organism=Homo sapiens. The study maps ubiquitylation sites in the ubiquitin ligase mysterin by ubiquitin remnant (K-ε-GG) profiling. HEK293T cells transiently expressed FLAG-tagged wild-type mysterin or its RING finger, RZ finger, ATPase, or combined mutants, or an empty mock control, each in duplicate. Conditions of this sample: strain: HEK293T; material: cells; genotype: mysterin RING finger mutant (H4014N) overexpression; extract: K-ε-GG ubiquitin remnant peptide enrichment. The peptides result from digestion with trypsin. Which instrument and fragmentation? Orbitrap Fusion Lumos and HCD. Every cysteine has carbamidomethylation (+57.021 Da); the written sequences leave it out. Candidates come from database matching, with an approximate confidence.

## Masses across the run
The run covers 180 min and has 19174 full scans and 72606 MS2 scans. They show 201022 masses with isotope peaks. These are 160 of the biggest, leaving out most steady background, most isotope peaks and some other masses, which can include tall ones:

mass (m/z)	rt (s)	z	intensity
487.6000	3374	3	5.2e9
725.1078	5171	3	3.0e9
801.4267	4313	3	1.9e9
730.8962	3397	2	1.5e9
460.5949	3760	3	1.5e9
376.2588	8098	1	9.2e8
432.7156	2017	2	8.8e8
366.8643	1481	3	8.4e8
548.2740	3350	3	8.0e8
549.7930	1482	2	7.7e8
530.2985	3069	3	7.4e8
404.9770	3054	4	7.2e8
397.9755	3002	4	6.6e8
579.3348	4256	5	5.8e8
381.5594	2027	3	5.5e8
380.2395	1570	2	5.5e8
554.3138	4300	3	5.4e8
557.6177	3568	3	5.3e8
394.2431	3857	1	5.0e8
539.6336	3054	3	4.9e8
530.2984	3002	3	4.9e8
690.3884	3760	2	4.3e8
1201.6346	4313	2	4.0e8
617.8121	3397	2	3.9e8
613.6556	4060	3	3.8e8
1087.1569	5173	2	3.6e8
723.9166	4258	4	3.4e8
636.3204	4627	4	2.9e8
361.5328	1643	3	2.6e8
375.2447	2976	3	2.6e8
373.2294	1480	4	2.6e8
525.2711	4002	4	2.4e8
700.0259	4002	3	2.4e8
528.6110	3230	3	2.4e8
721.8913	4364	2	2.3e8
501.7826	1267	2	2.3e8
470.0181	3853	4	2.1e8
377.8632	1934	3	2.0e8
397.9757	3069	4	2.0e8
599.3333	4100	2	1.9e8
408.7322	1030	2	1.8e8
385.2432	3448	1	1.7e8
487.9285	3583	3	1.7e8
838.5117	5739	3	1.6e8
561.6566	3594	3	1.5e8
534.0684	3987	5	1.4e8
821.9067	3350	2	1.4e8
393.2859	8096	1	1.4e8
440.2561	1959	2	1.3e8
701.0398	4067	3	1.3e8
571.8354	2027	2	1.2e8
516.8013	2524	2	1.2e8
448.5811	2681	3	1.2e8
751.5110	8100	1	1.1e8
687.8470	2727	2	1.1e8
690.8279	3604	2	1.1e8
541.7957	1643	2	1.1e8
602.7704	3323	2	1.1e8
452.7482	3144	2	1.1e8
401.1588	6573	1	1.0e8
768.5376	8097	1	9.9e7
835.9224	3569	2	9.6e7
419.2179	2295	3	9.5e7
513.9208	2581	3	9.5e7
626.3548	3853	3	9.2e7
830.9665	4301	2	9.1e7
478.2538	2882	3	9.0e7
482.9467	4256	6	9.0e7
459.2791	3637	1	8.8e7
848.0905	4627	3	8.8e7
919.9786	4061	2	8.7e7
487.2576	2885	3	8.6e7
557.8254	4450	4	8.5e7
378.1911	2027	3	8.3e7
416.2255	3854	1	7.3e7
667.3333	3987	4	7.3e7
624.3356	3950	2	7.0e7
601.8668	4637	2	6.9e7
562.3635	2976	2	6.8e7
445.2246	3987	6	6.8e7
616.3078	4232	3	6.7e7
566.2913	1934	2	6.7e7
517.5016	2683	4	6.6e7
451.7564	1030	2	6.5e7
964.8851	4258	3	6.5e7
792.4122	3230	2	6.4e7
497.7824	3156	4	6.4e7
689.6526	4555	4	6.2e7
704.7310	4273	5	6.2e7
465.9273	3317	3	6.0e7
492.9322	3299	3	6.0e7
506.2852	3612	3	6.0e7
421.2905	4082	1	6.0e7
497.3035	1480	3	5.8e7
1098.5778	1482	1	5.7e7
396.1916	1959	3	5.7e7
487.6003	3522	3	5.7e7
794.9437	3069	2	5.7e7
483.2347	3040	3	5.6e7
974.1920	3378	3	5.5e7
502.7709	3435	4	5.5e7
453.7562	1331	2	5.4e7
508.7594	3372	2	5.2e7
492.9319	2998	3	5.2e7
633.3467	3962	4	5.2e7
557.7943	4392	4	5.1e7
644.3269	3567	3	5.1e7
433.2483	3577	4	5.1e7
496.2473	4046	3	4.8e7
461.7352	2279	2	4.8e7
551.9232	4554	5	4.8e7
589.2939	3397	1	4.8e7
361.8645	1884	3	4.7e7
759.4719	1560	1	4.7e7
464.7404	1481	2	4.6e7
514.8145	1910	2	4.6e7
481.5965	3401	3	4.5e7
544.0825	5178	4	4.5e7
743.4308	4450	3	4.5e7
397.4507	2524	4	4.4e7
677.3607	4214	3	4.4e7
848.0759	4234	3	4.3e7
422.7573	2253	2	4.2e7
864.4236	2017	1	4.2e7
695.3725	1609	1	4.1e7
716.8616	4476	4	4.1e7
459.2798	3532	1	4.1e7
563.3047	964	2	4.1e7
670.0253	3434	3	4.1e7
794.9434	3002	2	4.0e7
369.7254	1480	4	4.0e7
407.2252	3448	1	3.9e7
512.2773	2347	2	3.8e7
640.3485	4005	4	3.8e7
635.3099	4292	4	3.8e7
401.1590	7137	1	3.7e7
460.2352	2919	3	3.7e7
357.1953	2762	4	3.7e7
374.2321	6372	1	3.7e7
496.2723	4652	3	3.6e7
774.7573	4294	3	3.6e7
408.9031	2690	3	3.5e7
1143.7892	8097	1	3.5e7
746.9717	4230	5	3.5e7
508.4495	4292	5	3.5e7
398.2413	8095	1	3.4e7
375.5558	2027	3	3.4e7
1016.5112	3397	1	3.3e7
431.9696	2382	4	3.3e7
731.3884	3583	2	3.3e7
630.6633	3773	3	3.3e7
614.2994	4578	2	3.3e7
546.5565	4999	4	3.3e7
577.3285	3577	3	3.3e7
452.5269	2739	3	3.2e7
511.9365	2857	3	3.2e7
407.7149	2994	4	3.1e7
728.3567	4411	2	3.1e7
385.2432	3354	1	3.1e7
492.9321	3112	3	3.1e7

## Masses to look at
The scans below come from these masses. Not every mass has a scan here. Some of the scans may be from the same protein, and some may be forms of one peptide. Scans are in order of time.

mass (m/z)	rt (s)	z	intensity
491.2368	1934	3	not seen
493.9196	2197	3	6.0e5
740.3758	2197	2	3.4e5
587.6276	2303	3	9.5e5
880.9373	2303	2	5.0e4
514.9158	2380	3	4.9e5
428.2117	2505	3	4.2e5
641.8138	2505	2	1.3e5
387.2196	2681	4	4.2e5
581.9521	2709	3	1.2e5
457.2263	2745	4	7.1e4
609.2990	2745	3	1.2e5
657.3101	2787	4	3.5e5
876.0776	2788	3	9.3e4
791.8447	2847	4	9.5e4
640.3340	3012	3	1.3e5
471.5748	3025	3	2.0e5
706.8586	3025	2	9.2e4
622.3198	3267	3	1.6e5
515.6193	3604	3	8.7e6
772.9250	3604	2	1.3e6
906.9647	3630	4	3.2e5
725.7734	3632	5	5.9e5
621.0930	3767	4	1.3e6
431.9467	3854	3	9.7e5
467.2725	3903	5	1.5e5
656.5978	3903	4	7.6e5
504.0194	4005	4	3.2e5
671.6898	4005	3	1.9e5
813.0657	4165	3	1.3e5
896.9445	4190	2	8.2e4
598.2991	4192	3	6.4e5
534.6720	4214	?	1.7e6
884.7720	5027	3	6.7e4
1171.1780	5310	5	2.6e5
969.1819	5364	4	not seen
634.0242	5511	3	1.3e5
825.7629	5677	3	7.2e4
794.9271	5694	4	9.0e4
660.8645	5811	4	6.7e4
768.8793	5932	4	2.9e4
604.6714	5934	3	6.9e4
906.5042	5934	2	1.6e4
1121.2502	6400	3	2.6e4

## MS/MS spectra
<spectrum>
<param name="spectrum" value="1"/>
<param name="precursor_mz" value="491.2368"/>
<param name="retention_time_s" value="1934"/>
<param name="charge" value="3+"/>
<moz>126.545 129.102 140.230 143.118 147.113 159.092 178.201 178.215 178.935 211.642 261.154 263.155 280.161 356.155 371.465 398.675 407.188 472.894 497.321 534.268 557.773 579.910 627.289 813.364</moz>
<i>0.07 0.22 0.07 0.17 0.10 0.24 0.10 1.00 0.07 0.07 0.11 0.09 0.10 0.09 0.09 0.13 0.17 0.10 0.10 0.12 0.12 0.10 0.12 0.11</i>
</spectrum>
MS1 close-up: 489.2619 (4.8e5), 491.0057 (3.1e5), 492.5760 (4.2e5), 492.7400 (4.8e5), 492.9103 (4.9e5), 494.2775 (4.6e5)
Proposed peptide: DK[GG]SHEGVACVQK
Probability correct: 90%
Fragment ions: 147.113 is y1; 534.268 is y4; 557.773 is y10++; 356.155 is b5++; 129.102 is y1-H2O

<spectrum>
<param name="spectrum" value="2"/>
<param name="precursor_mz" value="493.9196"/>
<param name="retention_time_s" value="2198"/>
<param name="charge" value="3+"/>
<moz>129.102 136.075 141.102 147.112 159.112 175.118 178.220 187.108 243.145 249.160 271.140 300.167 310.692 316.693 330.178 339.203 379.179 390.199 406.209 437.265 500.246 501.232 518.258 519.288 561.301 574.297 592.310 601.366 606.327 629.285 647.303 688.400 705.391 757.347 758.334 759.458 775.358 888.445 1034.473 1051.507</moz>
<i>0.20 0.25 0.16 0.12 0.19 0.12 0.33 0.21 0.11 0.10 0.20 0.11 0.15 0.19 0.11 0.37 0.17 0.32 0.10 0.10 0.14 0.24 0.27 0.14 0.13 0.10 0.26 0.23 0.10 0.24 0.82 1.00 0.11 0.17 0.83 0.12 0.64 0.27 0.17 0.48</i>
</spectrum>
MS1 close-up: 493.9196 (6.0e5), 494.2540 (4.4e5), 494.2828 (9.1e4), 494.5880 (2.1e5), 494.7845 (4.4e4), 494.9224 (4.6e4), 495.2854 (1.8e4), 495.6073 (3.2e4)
Proposed peptide: VSK[GG]YIQEQNEK
Probability correct: 99%
Fragment ions: 147.112 is y1; 390.199 is y3; 518.258 is y4; 647.303 is y5; 775.358 is y6; 888.445 is y7; 1051.507 is y8; 187.108 is b2; 592.310 is b4; 705.391 is b5; 129.102 is y1-H2O; 500.246 is y4-H2O; 501.232 is y4-NH3; 629.285 is y5-H2O; 757.347 is y6-H2O; 758.334 is y6-NH3; 379.179 is y6-H2O++; 1034.473 is y8-NH3; 574.297 is b4-H2O; 159.112 is a2; 330.178 is int SK[GG]; 406.209 is int K[GG]Y; 606.327 is int SK[GG]YI; 136.075 is imm. Y

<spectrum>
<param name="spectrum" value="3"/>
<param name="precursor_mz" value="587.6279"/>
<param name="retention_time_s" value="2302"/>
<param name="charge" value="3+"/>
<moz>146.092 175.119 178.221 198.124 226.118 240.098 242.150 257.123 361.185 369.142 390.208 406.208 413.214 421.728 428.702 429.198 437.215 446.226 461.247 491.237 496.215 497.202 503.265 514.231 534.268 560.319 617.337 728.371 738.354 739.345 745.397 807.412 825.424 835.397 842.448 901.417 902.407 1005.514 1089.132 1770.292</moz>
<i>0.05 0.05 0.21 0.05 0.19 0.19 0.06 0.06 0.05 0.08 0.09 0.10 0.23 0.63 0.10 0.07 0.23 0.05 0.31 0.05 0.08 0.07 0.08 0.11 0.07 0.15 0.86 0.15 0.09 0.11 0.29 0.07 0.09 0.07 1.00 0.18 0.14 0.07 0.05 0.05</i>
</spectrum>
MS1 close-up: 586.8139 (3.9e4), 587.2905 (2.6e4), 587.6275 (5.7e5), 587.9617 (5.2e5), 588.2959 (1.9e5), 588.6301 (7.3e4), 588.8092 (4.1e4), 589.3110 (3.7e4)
Proposed peptide: QQEQK[GG]YPQGVASQR
Probability correct: 99%
Fragment ions: 175.119 is y1; 390.208 is y3; 461.247 is y4; 560.319 is y5; 617.337 is y6; 745.397 is y7; 842.448 is y8; 421.728 is y8++; 1005.514 is y9; 503.265 is y9++; 257.123 is b2; 514.231 is b4; 728.371 is y7-NH3; 825.424 is y8-NH3; 413.214 is y8-NH3++; 240.098 is b2-NH3; 369.142 is b3-NH3; 496.215 is b4-H2O; 497.202 is b4-NH3; 738.354 is b5-H2O; 739.345 is b5-NH3; 901.417 is b6-H2O; 902.407 is b6-NH3; 198.124 is int PQ-CO; 226.118 is int PQ; 406.208 is int K[GG]Y; 534.268 is int QK[GG]Y

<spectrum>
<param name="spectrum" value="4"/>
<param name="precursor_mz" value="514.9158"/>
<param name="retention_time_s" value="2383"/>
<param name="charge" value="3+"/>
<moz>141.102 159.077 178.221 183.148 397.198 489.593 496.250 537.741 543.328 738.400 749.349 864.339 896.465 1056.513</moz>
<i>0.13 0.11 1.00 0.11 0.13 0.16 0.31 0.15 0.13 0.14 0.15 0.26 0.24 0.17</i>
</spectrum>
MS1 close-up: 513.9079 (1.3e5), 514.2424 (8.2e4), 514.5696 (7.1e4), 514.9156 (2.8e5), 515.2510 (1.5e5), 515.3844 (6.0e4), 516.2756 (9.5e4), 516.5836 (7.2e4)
Proposed peptide: TGTINCGTK[GG]SSFR
Probability correct: 90%
Fragment ions: 496.250 is y4; 738.400 is y5; 896.465 is y7; 159.077 is b2

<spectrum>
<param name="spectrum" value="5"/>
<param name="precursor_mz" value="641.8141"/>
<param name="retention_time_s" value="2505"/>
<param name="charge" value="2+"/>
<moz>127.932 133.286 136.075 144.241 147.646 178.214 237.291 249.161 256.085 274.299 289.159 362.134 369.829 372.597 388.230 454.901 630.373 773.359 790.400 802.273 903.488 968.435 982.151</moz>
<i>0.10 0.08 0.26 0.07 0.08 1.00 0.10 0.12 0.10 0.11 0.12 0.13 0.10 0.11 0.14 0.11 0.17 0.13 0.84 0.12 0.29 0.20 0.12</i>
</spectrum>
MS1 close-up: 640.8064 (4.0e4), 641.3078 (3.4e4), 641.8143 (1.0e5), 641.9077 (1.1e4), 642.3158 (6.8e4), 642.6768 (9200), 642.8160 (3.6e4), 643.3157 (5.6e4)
Proposed peptide: ESYICK[GG]VNR
Probability correct: 99%
Fragment ions: 289.159 is y2; 388.230 is y3; 630.373 is y4; 790.400 is y5; 903.488 is y6; 773.359 is y5-NH3; 362.134 is b3-H2O; 136.075 is imm. Y

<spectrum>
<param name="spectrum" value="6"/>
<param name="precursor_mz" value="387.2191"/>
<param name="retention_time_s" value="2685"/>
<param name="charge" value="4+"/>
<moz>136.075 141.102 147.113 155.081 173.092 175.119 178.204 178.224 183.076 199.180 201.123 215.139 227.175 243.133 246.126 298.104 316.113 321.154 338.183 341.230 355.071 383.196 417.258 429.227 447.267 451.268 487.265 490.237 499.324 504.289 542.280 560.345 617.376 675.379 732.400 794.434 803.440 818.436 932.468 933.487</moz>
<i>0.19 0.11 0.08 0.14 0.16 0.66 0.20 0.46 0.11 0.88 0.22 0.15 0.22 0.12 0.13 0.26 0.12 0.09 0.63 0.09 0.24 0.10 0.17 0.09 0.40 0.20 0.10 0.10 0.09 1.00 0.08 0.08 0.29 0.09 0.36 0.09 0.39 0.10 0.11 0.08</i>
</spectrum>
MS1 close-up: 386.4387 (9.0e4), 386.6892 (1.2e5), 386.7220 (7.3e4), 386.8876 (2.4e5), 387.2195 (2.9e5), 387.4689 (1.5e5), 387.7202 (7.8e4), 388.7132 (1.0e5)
Proposed peptide: K[GG]PFHKIETLYR
Probability correct: 90%
Not ruled out: KPFHK[GG]IETLYR - 5%
Fragment ions, taking the likeliest candidate: 175.119 is y1; 338.183 is y2; 451.268 is y3; 794.434 is y6; 487.265 is b3; 321.154 is y2-NH3; 136.075 is imm. Y

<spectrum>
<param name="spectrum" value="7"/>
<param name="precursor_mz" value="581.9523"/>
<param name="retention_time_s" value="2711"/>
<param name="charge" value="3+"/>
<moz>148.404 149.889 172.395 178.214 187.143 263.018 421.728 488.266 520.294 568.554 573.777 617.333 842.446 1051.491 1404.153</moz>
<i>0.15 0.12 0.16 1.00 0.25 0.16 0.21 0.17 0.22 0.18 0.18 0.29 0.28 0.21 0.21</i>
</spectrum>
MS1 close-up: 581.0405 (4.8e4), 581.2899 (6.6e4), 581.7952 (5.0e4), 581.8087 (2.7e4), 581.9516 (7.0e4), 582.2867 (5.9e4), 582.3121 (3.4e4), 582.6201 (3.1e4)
Compared with scan 3, this peptide measures about 17.03 Da lighter. Shared peaks include scan 3's y6, y8 and y8++.
Proposed peptide: [Gln->pyro-Glu]-QQEQK[GG]YPQGVASQR
Probability correct: 60%
Not ruled out: something else - 40%
Fragment ions: 617.333 is y6; 842.446 is y8; 421.728 is y8++

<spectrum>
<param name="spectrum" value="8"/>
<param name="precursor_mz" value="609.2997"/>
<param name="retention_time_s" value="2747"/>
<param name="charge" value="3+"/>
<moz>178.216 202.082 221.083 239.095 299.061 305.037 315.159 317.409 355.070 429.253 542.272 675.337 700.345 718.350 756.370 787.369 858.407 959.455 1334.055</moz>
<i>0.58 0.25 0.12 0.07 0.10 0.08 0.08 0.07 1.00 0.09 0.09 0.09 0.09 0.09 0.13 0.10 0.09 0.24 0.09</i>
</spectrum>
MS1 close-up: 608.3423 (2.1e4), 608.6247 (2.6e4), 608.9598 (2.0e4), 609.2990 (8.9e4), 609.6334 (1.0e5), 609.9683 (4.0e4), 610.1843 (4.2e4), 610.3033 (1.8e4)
Proposed peptide: SNLYK[GG]FTASASHTER
Probability correct: 99%
Fragment ions: 542.272 is y4; 315.159 is y5++; 700.345 is y6; 787.369 is y7; 858.407 is y8; 959.455 is y9; 756.370 is y12++; 202.082 is b2

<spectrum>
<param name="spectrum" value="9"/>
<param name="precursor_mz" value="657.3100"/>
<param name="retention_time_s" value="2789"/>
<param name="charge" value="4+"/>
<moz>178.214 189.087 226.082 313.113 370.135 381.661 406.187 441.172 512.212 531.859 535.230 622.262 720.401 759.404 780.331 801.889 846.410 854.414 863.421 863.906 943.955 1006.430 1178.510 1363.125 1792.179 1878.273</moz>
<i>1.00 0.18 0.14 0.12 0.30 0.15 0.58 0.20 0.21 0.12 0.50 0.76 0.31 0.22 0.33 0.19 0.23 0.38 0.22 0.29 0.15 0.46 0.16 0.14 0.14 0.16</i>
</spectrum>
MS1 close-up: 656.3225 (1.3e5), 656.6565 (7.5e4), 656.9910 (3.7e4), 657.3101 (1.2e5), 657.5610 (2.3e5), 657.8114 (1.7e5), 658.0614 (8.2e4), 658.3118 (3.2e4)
Proposed peptide: ENSGAAEK[GG]PVTIHATPEGTSEACR
Probability correct: 90%
Fragment ions: 406.187 is y3; 535.230 is y4; 622.262 is y5; 780.331 is y7; 1006.430 is y9; 1178.510 is y11; 863.421 is y16++; 381.661 is y7-H2O++; 854.414 is y16-H2O++; 226.082 is b2-H2O; 313.113 is b3-H2O; 370.135 is b4-H2O; 441.172 is b5-H2O; 512.212 is b6-H2O; 943.955 is b18-NH3++; 189.087 is int TS

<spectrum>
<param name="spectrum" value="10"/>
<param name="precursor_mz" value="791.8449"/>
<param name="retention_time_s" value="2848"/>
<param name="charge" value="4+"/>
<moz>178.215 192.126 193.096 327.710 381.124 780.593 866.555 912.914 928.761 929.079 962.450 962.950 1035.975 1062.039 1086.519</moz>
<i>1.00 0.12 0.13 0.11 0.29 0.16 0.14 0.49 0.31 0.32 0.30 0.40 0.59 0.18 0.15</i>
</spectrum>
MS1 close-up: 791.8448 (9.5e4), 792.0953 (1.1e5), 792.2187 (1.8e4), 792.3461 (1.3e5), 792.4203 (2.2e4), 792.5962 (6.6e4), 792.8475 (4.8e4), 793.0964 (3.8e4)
Proposed peptide: GYCPDCNQVFVDETSTQNHK[GG]QNSGHK
Probability correct: 55%
Not ruled out: GYCPDCNQVFVDETSTQNHKQNSGHK[GG] - 5%; something else - 40%
Fragment ions, taking the likeliest candidate: 912.914 is y15++; 962.450 is y16++; 1035.975 is y17++; 928.761 is y23+++; 381.124 is b3; 193.096 is a2; 962.950 is y16++ iso1

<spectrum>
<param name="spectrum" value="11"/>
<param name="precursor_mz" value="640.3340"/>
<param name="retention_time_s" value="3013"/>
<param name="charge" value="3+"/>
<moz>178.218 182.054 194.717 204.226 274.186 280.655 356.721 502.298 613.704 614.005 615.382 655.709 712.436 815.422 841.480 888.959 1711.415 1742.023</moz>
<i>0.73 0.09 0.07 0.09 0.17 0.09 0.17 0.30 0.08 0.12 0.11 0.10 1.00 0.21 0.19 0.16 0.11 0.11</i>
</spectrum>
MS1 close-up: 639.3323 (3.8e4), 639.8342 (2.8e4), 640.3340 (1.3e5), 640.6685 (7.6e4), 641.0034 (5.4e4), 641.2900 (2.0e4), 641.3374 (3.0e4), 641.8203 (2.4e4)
Proposed peptide: AAFSKDESK[GG]EPIVEVR
Probability correct: 55%
Not ruled out: AAFSK[GG]DESKEPIVEVR - 35%
Fragment ions, taking the likeliest candidate: 274.186 is y2; 502.298 is y4; 615.382 is y5; 712.436 is y6; 356.721 is y6++; 841.480 is y7; 815.422 is y13++; 888.959 is y14++

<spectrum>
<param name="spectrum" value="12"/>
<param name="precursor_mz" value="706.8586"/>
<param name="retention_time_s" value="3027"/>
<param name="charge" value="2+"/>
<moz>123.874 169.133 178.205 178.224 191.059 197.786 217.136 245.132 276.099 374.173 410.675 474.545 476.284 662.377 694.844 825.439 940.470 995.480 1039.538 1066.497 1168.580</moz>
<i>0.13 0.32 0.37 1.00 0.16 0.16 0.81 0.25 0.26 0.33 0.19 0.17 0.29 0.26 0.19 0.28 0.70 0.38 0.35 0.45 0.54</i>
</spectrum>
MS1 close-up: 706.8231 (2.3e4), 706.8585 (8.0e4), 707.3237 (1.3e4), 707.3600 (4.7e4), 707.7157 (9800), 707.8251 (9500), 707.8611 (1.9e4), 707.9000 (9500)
Proposed peptide: IMEVDYSVSK[GG]K
Probability correct: 90%
Not ruled out: IMEVDYSVSKK[GG] - 5%
Fragment ions, taking the likeliest candidate: 476.284 is y3; 662.377 is y5; 825.439 is y6; 940.470 is y7; 1039.538 is y8; 1168.580 is y9; 245.132 is b2; 374.173 is b3; 217.136 is a2

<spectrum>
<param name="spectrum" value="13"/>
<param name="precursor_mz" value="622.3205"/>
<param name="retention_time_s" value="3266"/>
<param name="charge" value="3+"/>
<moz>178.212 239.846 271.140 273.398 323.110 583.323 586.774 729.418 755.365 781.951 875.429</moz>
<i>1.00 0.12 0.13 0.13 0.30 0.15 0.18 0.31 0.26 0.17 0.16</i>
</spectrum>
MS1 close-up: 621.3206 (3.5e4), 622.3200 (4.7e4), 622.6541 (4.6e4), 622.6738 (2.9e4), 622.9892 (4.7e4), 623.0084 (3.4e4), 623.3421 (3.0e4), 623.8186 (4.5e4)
Proposed peptide: LK[GG]EENFFNPKEEVK
Probability correct: 60%
Not ruled out: something else - 40%
Fragment ions: 729.418 is y6; 755.365 is y12++; 875.429 is b6

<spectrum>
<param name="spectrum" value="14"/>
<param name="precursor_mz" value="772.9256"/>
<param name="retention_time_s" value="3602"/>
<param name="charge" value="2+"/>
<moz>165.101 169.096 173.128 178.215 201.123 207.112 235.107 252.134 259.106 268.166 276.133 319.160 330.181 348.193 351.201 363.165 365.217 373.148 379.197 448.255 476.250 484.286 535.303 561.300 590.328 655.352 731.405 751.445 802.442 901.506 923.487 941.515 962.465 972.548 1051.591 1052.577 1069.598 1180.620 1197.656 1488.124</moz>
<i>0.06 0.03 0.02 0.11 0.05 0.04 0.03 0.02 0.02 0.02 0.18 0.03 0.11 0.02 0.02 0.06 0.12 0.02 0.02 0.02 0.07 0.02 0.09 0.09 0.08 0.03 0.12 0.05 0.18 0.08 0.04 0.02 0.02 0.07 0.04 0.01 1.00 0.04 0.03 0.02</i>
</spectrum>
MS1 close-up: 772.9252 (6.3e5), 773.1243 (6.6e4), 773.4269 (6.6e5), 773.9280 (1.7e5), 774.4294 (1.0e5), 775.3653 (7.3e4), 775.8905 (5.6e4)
Proposed peptide: ISFQPAVAGIK[GG]GDK
Probability correct: 98%
Fragment ions: 319.160 is y3; 561.300 is y4; 731.405 is y6; 802.442 is y7; 901.506 is y8; 972.548 is y9; 1069.598 is y10; 535.303 is y10++; 1197.656 is y11; 201.123 is b2; 348.193 is b3; 476.250 is b4; 1051.591 is y10-H2O; 1052.577 is y10-NH3; 1180.620 is y11-NH3; 590.328 is y11-H2O++; 330.181 is b3-H2O; 173.128 is a2; 448.255 is a4; 169.096 is int PA; 207.112 is int SF-CO; 235.107 is int SF; 268.166 is int PAV; 276.133 is int FQ; 363.165 is int SFQ; 484.286 is int AGIK[GG]

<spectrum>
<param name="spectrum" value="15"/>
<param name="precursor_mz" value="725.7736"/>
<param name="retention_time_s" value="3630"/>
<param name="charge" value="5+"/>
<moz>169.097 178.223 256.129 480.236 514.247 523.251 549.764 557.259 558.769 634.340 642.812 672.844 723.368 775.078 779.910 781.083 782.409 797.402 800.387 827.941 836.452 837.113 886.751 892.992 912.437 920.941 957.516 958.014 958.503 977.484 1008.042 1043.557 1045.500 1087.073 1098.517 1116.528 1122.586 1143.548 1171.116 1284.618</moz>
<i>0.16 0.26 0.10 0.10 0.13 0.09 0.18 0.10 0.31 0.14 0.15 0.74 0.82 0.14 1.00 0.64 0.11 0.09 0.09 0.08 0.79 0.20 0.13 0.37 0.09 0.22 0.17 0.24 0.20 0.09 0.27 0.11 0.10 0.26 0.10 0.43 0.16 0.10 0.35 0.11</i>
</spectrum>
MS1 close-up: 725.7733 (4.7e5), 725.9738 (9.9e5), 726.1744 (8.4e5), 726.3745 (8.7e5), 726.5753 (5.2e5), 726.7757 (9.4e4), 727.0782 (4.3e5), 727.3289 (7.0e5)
Proposed peptide: GDKADK[GG]ASASAPAPASATEILLTPAREEQPPQHR
Probability correct: 45%
Not ruled out: GDK[GG]ADKASASAPAPASATEILLTPAREEQPPQHR - 40%
Fragment ions, taking the likeliest candidate: 634.340 is y5; 672.844 is y11++; 723.368 is y12++; 779.910 is y13++; 836.452 is y14++; 892.992 is y15++; 957.516 is y16++; 1008.042 is y17++; 1043.557 is y18++; 1087.073 is y19++; 1122.586 is y20++; 1171.116 is y21++; 781.083 is y21+++; 837.113 is y23+++; 800.387 is b7; 1045.500 is b10; 523.251 is b10++; 1116.528 is b11; 558.769 is b11++; 1284.618 is b13; 642.812 is b13++; 920.941 is b19++; 977.484 is b20++; 827.941 is y14-NH3++; 514.247 is b10-H2O++; 1098.517 is b11-H2O; 549.764 is b11-H2O++; 169.097 is int AP; 256.129 is int SAP; 557.259 is int PASATE; 958.014 is y16++ iso1

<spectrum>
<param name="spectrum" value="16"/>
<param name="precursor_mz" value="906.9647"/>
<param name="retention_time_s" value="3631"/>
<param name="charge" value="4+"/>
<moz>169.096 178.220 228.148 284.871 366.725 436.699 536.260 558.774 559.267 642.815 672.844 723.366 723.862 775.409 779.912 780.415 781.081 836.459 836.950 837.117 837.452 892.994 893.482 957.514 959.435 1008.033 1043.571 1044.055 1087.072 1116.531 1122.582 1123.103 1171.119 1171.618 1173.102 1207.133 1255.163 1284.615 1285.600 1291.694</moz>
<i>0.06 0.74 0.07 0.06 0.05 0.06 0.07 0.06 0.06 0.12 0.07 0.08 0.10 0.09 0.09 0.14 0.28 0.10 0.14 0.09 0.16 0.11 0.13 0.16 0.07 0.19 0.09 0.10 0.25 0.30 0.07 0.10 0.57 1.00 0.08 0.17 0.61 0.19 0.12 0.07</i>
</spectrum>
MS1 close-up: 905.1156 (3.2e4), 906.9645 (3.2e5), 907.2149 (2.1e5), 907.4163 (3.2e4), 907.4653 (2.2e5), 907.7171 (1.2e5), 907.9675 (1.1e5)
Proposed peptide: GDK[GG]ADKASASAPAPASATEILLTPAREEQPPQHR
Probability correct: 50%
Not ruled out: GDKADK[GG]ASASAPAPASATEILLTPAREEQPPQHR - 40%
Fragment ions, taking the likeliest candidate: 672.844 is y11++; 723.366 is y12++; 779.912 is y13++; 836.459 is y14++; 892.994 is y15++; 957.514 is y16++; 1008.033 is y17++; 1043.571 is y18++; 1087.072 is y19++; 1122.582 is y20++; 1171.119 is y21++; 781.081 is y21+++; 1255.163 is y23++; 837.117 is y23+++; 1116.531 is b11; 558.774 is b11++; 1284.615 is b13; 642.815 is b13++; 169.096 is int AP; 228.148 is int AR; 723.862 is y12++ iso1; 780.415 is y13++ iso1; 837.452 is y23+++ iso1; 1171.618 is y21++ iso1

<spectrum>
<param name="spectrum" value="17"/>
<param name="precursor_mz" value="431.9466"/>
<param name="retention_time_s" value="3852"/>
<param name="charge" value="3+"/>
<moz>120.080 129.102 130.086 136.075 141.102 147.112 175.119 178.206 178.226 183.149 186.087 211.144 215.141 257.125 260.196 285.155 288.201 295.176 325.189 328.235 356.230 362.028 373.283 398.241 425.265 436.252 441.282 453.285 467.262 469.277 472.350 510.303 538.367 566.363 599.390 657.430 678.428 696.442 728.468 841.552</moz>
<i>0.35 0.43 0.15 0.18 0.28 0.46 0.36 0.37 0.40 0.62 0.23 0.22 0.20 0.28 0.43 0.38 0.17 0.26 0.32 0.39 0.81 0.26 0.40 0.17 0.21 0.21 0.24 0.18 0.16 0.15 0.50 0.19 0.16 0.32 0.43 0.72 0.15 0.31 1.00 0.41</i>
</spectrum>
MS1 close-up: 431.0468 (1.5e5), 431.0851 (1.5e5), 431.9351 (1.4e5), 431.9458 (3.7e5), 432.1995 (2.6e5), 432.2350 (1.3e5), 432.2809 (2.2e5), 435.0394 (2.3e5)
Proposed peptide: K[GG]LPLAGQVLLK
Probability correct: 99%
Fragment ions: 147.112 is y1; 260.196 is y2; 373.283 is y3; 472.350 is y4; 657.430 is y6; 728.468 is y7; 841.552 is y8; 356.230 is b2; 453.285 is b3; 566.363 is b4; 129.102 is y1-H2O; 130.086 is y1-NH3; 436.252 is b3-NH3; 328.235 is a2; 183.149 is int LP-CO; 186.087 is int GQ; 211.144 is int LP; 257.125 is int AGQ; 285.155 is int GQV; 398.241 is int GQVL; 467.262 is int PLAGQ

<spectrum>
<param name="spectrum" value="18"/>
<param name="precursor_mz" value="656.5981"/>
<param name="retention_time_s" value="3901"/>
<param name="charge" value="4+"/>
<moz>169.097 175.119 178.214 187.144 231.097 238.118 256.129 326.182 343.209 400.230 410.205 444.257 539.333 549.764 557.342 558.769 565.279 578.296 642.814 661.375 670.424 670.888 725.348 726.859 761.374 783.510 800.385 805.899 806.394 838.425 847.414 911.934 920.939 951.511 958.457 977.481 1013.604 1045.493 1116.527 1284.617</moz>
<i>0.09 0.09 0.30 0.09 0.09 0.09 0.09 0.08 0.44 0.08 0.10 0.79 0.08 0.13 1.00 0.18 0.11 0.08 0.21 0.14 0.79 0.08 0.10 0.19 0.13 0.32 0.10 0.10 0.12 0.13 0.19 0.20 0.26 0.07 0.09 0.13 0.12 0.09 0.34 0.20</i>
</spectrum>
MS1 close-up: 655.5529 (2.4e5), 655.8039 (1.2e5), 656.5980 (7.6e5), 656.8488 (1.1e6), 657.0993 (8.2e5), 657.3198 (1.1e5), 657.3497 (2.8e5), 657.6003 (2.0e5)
Proposed peptide: GDK[GG]ADKASASAPAPASATEILLTPAR
Probability correct: 50%
Not ruled out: GDKADK[GG]ASASAPAPASATEILLTPAR - 50%
Fragment ions, taking the likeliest candidate: 175.119 is y1; 343.209 is y3; 444.257 is y4; 557.342 is y5; 670.424 is y6; 783.510 is y7; 1013.604 is y9; 800.385 is b7; 958.457 is b9; 1045.493 is b10; 1116.527 is b11; 558.769 is b11++; 1284.617 is b13; 642.814 is b13++; 726.859 is b15++; 805.899 is b17++; 920.939 is b19++; 977.481 is b20++; 326.182 is y3-NH3; 539.333 is y5-H2O; 661.375 is y13-H2O++; 549.764 is b11-H2O++; 761.374 is b16-H2O++; 847.414 is b18-H2O++; 911.934 is b19-H2O++; 169.097 is int AP; 231.097 is int TE; 238.118 is int SAP-H2O; 256.129 is int SAP; 806.394 is b17++ iso1

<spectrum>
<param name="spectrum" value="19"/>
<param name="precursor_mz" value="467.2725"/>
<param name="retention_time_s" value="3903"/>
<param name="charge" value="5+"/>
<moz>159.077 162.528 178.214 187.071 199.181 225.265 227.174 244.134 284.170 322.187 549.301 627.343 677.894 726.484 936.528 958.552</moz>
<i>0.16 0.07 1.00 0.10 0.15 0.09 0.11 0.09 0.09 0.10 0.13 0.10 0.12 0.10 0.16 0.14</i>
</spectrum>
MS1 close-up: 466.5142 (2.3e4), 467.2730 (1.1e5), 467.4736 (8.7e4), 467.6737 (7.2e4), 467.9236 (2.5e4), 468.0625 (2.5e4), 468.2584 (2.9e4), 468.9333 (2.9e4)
Proposed peptide: ILSTIDRELLK[GG]PNASVALHK
Probability correct: 60%
Not ruled out: something else - 40%
Fragment ions: 284.170 is y2; 936.528 is y9; 227.174 is b2; 199.181 is a2

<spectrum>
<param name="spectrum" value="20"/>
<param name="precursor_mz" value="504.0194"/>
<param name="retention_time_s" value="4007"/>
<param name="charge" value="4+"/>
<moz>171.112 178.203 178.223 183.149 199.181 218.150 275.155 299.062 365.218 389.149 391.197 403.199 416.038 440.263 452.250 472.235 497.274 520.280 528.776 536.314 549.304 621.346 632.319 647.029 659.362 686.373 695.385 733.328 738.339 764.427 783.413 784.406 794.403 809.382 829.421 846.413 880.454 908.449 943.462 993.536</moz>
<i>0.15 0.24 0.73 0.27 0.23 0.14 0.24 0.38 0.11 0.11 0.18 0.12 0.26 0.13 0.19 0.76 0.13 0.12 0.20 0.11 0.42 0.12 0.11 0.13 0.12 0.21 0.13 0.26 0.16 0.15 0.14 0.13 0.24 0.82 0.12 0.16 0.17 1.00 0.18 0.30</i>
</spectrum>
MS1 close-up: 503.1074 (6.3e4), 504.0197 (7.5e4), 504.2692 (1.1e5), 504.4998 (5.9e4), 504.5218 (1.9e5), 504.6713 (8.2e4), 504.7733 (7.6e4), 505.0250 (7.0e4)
Proposed peptide: LGDNK[GG]GIAHPISFPSFAK
Probability correct: 90%
Fragment ions: 218.150 is y2; 365.218 is y3; 452.250 is y4; 549.304 is y5; 275.155 is y5++; 993.536 is y9; 497.274 is y9++; 686.373 is y13++; 171.112 is b2; 403.199 is int PSFA

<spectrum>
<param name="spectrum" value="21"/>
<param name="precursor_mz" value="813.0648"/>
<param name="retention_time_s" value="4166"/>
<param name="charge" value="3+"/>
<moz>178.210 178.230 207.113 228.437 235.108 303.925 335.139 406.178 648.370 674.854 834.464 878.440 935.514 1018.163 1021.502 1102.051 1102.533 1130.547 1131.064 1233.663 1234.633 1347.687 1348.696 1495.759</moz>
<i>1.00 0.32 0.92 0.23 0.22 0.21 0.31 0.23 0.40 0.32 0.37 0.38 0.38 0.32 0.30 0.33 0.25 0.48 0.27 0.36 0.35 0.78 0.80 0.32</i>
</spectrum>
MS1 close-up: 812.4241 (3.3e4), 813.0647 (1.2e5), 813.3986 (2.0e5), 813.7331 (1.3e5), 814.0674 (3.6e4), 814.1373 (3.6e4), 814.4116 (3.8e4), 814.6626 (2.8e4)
Proposed peptide: AYYGNINFFGGPSNTSVK[GG]TSAK
Probability correct: 85%
Not ruled out: something else - 15%
Fragment ions: 648.370 is y5; 834.464 is y7; 935.514 is y8; 1233.663 is y11; 1347.687 is y13; 878.440 is y16++; 1102.051 is y20++; 235.108 is b2; 207.113 is a2; 1348.696 is y13 iso1

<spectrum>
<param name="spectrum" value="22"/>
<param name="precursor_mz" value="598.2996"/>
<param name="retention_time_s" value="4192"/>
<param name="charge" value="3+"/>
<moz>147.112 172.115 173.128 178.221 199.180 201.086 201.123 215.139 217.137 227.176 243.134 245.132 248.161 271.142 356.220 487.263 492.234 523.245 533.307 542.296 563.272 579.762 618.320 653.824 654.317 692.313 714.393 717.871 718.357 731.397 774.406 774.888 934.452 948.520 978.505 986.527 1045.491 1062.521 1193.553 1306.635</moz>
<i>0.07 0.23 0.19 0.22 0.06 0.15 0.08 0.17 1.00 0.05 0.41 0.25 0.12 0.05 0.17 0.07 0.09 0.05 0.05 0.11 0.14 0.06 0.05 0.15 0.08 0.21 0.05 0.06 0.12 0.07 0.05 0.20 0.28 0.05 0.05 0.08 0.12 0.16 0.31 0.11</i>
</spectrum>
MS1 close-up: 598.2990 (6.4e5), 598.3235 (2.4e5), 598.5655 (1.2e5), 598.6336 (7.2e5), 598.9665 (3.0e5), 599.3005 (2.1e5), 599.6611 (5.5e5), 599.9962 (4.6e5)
Proposed peptide: MILEIMQK[GG]EADETK
Probability correct: 99%
Fragment ions: 147.112 is y1; 248.161 is y2; 492.234 is y4; 563.272 is y5; 692.313 is y6; 934.452 is y7; 1062.521 is y8; 1193.553 is y9; 1306.635 is y10; 653.824 is y10++; 718.357 is y11++; 774.888 is y12++; 245.132 is b2; 487.263 is b4; 731.397 is b6; 1045.491 is y8-NH3; 523.245 is y8-NH3++; 542.296 is b8-H2O++; 217.137 is a2; 199.180 is int IL-CO; 201.086 is int EA; 215.139 is int LE-CO; 227.176 is int IL; 243.134 is int LE; 356.220 is int ILE

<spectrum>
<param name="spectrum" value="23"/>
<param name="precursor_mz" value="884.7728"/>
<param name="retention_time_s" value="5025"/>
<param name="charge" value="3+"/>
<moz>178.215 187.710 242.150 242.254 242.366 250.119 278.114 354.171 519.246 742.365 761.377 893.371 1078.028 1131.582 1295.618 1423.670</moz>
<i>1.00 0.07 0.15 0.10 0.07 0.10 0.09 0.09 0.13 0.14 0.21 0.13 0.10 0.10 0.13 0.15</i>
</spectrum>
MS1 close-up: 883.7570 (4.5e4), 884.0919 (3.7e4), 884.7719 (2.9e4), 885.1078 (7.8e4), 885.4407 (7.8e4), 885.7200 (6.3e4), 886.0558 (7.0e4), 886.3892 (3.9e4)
Proposed peptide: LQQELEFLEVQEEYIK[GG]DEQK
Probability correct: 90%
Fragment ions: 519.246 is y4; 761.377 is y5; 1295.618 is y9; 1423.670 is y10; 242.150 is b2

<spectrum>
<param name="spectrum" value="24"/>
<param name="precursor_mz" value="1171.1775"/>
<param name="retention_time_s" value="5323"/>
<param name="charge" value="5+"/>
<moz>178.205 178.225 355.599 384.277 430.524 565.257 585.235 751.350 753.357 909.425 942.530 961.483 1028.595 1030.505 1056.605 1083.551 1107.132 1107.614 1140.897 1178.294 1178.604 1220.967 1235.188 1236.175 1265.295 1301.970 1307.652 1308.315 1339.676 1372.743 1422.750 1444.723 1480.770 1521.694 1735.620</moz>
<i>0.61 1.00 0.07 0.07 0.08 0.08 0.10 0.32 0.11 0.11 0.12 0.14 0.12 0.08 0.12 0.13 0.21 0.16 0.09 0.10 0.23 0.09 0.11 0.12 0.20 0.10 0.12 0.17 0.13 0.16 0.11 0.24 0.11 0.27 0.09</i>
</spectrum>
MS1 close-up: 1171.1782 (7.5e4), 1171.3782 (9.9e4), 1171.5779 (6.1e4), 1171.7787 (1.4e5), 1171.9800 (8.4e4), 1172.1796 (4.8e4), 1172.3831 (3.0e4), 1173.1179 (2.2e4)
Proposed peptide: not identified

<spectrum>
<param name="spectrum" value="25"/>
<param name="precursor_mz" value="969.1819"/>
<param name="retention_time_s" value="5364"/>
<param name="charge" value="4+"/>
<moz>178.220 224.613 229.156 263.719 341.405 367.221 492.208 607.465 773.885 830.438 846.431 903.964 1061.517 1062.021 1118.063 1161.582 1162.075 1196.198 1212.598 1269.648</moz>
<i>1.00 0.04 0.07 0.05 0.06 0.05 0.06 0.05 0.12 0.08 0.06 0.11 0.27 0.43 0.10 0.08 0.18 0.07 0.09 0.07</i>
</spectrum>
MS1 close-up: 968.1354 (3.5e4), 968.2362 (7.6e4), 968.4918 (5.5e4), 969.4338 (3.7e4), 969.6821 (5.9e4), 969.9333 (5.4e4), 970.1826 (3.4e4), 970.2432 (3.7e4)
Proposed peptide: ECDSDDNMGAK[GG]NTSIGEEFISTEDVELEEAIRR
Probability correct: 60%
Not ruled out: something else - 40%
Fragment ions: 773.885 is y13++; 830.438 is y14++; 903.964 is y15++; 1061.517 is y18++; 1118.063 is y19++; 1161.582 is y20++; 846.431 is y22+++; 1212.598 is y10-NH3; 1062.021 is y18++ iso1; 1162.075 is y20++ iso1

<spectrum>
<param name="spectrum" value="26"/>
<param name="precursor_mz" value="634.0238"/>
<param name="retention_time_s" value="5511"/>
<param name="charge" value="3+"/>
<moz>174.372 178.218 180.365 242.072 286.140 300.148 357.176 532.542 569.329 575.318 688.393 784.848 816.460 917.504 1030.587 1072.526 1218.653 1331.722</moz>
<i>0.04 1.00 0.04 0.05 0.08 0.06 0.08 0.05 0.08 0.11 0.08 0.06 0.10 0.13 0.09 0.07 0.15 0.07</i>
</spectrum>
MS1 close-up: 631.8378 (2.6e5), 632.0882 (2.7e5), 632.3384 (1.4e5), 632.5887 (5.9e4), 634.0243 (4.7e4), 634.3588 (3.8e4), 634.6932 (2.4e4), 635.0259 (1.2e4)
Proposed peptide: IGDAIVLGMITQLK[GG]EGK
Probability correct: 99%
Fragment ions: 575.318 is y4; 688.393 is y5; 816.460 is y6; 917.504 is y7; 1030.587 is y8; 1218.653 is y10; 1331.722 is y11; 286.140 is b3; 357.176 is b4; 569.329 is b6

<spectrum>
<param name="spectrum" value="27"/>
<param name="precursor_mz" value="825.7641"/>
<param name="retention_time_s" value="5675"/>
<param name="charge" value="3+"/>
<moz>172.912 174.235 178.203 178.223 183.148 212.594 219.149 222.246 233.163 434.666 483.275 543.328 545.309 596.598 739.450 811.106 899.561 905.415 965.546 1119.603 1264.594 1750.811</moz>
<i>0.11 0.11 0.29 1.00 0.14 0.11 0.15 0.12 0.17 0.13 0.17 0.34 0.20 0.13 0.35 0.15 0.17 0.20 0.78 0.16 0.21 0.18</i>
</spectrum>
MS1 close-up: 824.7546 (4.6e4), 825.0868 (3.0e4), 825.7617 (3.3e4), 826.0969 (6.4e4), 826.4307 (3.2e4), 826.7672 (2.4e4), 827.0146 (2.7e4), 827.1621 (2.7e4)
Proposed peptide: VFPK[GG]WTYDPYVPEPVPWLK
Probability correct: 60%
Not ruled out: something else - 40%
Fragment ions: 543.328 is y4; 739.450 is y6; 965.546 is y8; 483.275 is y8++; 219.149 is a2; 905.415 is int PK[GG]WTYD

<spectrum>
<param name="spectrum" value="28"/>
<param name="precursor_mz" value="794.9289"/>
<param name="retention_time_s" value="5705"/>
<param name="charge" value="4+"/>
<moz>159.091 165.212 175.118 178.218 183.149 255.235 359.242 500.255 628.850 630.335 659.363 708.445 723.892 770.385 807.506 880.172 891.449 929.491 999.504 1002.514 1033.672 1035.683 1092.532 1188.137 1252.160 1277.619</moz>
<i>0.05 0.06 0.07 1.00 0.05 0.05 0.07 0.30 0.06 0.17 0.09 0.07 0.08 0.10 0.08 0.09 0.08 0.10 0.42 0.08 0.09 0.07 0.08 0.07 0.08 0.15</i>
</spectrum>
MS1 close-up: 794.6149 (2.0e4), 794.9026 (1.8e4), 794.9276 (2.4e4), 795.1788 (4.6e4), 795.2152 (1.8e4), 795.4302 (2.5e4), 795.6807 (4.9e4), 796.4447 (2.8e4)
Proposed peptide: KLPLAGQVLLK[GG]SGYAFVDYPDQNWAIR
Probability correct: 90%
Fragment ions: 175.118 is y1; 359.242 is y3; 659.363 is y5; 999.504 is y8; 500.255 is y8++; 708.445 is b7; 807.506 is b8; 1033.672 is b10; 770.385 is y6-NH3; 159.091 is imm. W

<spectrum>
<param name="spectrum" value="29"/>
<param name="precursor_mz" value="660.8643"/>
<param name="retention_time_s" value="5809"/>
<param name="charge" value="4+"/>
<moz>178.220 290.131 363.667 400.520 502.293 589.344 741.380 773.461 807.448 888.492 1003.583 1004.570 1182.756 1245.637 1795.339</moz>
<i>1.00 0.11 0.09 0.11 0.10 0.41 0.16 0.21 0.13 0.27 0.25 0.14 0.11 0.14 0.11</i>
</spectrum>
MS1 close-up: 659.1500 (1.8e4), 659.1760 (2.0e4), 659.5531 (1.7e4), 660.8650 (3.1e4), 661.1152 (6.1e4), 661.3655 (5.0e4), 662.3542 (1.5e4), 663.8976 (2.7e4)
Proposed peptide: LAK[GG]ENAPAIIFIDEIDAIATK[GG]R
Probability correct: 35%
Not ruled out: something else - 65%
Fragment ions: 589.344 is y4; 773.461 is y6; 888.492 is y7; 1245.637 is y10; 741.380 is b6; 1004.570 is b9-H2O

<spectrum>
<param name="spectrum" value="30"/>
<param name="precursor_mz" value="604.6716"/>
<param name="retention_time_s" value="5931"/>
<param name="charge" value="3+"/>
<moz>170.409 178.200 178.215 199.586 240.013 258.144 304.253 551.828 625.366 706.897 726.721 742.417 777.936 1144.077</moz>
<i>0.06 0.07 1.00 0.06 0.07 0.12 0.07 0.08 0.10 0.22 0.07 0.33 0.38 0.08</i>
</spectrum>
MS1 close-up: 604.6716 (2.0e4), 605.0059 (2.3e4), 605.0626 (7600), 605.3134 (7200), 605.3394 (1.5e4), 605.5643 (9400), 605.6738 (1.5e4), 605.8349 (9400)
Proposed peptide: SGLAAYFFMGRLPLLR
Probability correct: 90%
Fragment ions: 551.828 is y9++; 625.366 is y10++; 706.897 is y11++; 742.417 is y12++; 777.936 is y13++; 258.144 is b3

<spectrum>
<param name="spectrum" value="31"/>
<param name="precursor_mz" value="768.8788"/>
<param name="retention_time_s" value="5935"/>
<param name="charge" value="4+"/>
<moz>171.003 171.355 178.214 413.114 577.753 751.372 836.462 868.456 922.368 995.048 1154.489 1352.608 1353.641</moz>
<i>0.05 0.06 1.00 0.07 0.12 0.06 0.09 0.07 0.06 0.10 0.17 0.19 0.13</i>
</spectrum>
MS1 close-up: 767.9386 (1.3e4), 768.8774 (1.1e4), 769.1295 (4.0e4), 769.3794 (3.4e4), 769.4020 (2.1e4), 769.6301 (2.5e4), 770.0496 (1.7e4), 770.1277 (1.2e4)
Proposed peptide: NSLLDDLHSAILK[GG]WPTPECEMVAYR
Probability correct: 60%
Not ruled out: something else - 40%
Fragment ions: 1154.489 is y9; 577.753 is y9++; 1352.608 is y11

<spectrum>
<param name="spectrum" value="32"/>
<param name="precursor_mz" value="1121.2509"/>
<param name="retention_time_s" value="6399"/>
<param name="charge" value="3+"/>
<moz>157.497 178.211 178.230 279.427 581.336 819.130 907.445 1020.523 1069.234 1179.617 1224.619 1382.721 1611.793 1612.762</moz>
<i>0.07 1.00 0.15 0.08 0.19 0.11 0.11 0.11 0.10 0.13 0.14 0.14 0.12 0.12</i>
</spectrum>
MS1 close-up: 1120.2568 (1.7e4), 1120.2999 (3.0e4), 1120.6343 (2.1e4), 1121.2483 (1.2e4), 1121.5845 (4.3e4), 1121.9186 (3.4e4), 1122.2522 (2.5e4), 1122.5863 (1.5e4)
Proposed peptide: LDEQLPK[GG]QIPFTILSGDQGFLELENQFK
Probability correct: 60%
Not ruled out: something else - 40%
Fragment ions: 907.445 is y7; 1020.523 is y8; 1224.619 is y10; 1611.793 is y14; 1179.617 is b9; 581.336 is int QLPK[GG]

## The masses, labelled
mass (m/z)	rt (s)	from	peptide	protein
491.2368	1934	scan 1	DK[GG]SHEGVACVQK	ZNF451
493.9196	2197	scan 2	VSK[GG]YIQEQNEK	GOLGA7
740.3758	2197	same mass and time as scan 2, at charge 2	VSK[GG]YIQEQNEK	GOLGA7
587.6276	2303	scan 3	QQEQK[GG]YPQGVASQR	IGF2BP2
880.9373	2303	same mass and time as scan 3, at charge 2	QQEQK[GG]YPQGVASQR	IGF2BP2
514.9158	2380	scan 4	TGTINCGTK[GG]SSFR	ZNF451
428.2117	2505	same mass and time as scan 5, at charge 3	ESYICK[GG]VNR	ZNF451
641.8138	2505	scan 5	ESYICK[GG]VNR	ZNF451
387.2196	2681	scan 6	K[GG]PFHKIETLYR (site uncertain)	ZNF451
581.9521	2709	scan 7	[Gln->pyro-Glu]-QQEQK[GG]YPQGVASQR (uncertain)	IGF2BP2, if the peptide is right
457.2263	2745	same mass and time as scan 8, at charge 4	SNLYK[GG]FTASASHTER	ZNF451
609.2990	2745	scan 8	SNLYK[GG]FTASASHTER	ZNF451
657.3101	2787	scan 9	ENSGAAEK[GG]PVTIHATPEGTSEACR	IGF2BP2
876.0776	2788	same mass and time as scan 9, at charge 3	ENSGAAEK[GG]PVTIHATPEGTSEACR	IGF2BP2
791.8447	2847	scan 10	GYCPDCNQVFVDETSTQNHK[GG]QNSGHK (uncertain)	ZNF451, if the peptide is right
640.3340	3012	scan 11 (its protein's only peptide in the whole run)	AAFSKDESK[GG]EPIVEVR (site uncertain)	NCAM1 (rests on one peptide)
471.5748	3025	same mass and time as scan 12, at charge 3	IMEVDYSVSK[GG]K (site uncertain)	IGF2BP2
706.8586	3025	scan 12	IMEVDYSVSK[GG]K (site uncertain)	IGF2BP2
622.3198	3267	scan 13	LK[GG]EENFFNPKEEVK (uncertain)	IGF2BP2, if the peptide is right
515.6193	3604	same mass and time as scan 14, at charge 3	ISFQPAVAGIK[GG]GDK	ITM2C
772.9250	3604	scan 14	ISFQPAVAGIK[GG]GDK	ITM2C
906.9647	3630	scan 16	GDK[GG]ADKASASAPAPASATEILLTPAREEQPPQHR (site uncertain)	ITM2C
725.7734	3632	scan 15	GDKADK[GG]ASASAPAPASATEILLTPAREEQPPQHR (site uncertain)	ITM2C
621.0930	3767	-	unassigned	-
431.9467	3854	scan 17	K[GG]LPLAGQVLLK	IGF2BP2
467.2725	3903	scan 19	ILSTIDRELLK[GG]PNASVALHK (uncertain)	PSMC4, if the peptide is right
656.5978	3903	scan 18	GDK[GG]ADKASASAPAPASATEILLTPAR (site uncertain)	ITM2C
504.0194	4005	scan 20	LGDNK[GG]GIAHPISFPSFAK	ZNF451
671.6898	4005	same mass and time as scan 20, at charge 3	LGDNK[GG]GIAHPISFPSFAK	ZNF451
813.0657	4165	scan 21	AYYGNINFFGGPSNTSVK[GG]TSAK	POLE2
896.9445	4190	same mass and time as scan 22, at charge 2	MILEIMQK[GG]EADETK	IGF2BP2
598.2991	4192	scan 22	MILEIMQK[GG]EADETK	IGF2BP2
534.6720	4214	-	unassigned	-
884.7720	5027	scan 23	LQQELEFLEVQEEYIK[GG]DEQK	PSMC4
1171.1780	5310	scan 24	unassigned	-
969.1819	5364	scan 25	ECDSDDNMGAK[GG]NTSIGEEFISTEDVELEEAIRR (uncertain)	ZNF451, if the peptide is right
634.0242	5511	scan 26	IGDAIVLGMITQLK[GG]EGK	POLE2
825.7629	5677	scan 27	VFPK[GG]WTYDPYVPEPVPWLK (uncertain)	TSR1, if the peptide is right
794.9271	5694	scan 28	KLPLAGQVLLK[GG]SGYAFVDYPDQNWAIR	IGF2BP2
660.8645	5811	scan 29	LAK[GG]ENAPAIIFIDEIDAIATK[GG]R (only a guess)	PSMC4, if the peptide is right
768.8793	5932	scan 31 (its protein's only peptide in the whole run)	NSLLDDLHSAILK[GG]WPTPECEMVAYR (uncertain)	ZYG11B, if the peptide is right (rests on one peptide)
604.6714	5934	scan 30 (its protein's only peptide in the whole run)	SGLAAYFFMGRLPLLR	CMTM6 (rests on one peptide)
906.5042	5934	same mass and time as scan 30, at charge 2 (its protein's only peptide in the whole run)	SGLAAYFFMGRLPLLR	CMTM6 (rests on one peptide)
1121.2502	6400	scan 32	LDEQLPK[GG]QIPFTILSGDQGFLELENQFK (uncertain)	ZNF451, if the peptide is right

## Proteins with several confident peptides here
- Scans 1, 4, 5, 6, 8 and 20: 6 peptides of E3 SUMO-protein ligase ZNF451 (ZNF451, Q9Y4E5). These scans cover residues 145-157, 284-301, 453-464, 643-653, 726-734 and 828-842 of its 1061 residues. Scans 10, 25 and 32 may belong here too.
- Scans 3, 9, 12, 17, 22 and 28: 6 peptides of Insulin-like growth factor 2 mRNA-binding protein 2 (IGF2BP2, Q9Y6M1). These scans cover residues 27-53, 68-78, 233-270 and 584-597 of its 599 residues. Scans 7 and 13 may belong here too.
- Scans 14, 15, 16 and 18: 3 peptides of Integral membrane protein 2C (ITM2C, Q9NQX7). These scans cover residues 4-48 of its 267 residues.
- Scans 21 and 26: 2 peptides of DNA polymerase epsilon subunit 2 (POLE2, P56282). These scans cover residues 178-194 and 253-274 of its 527 residues.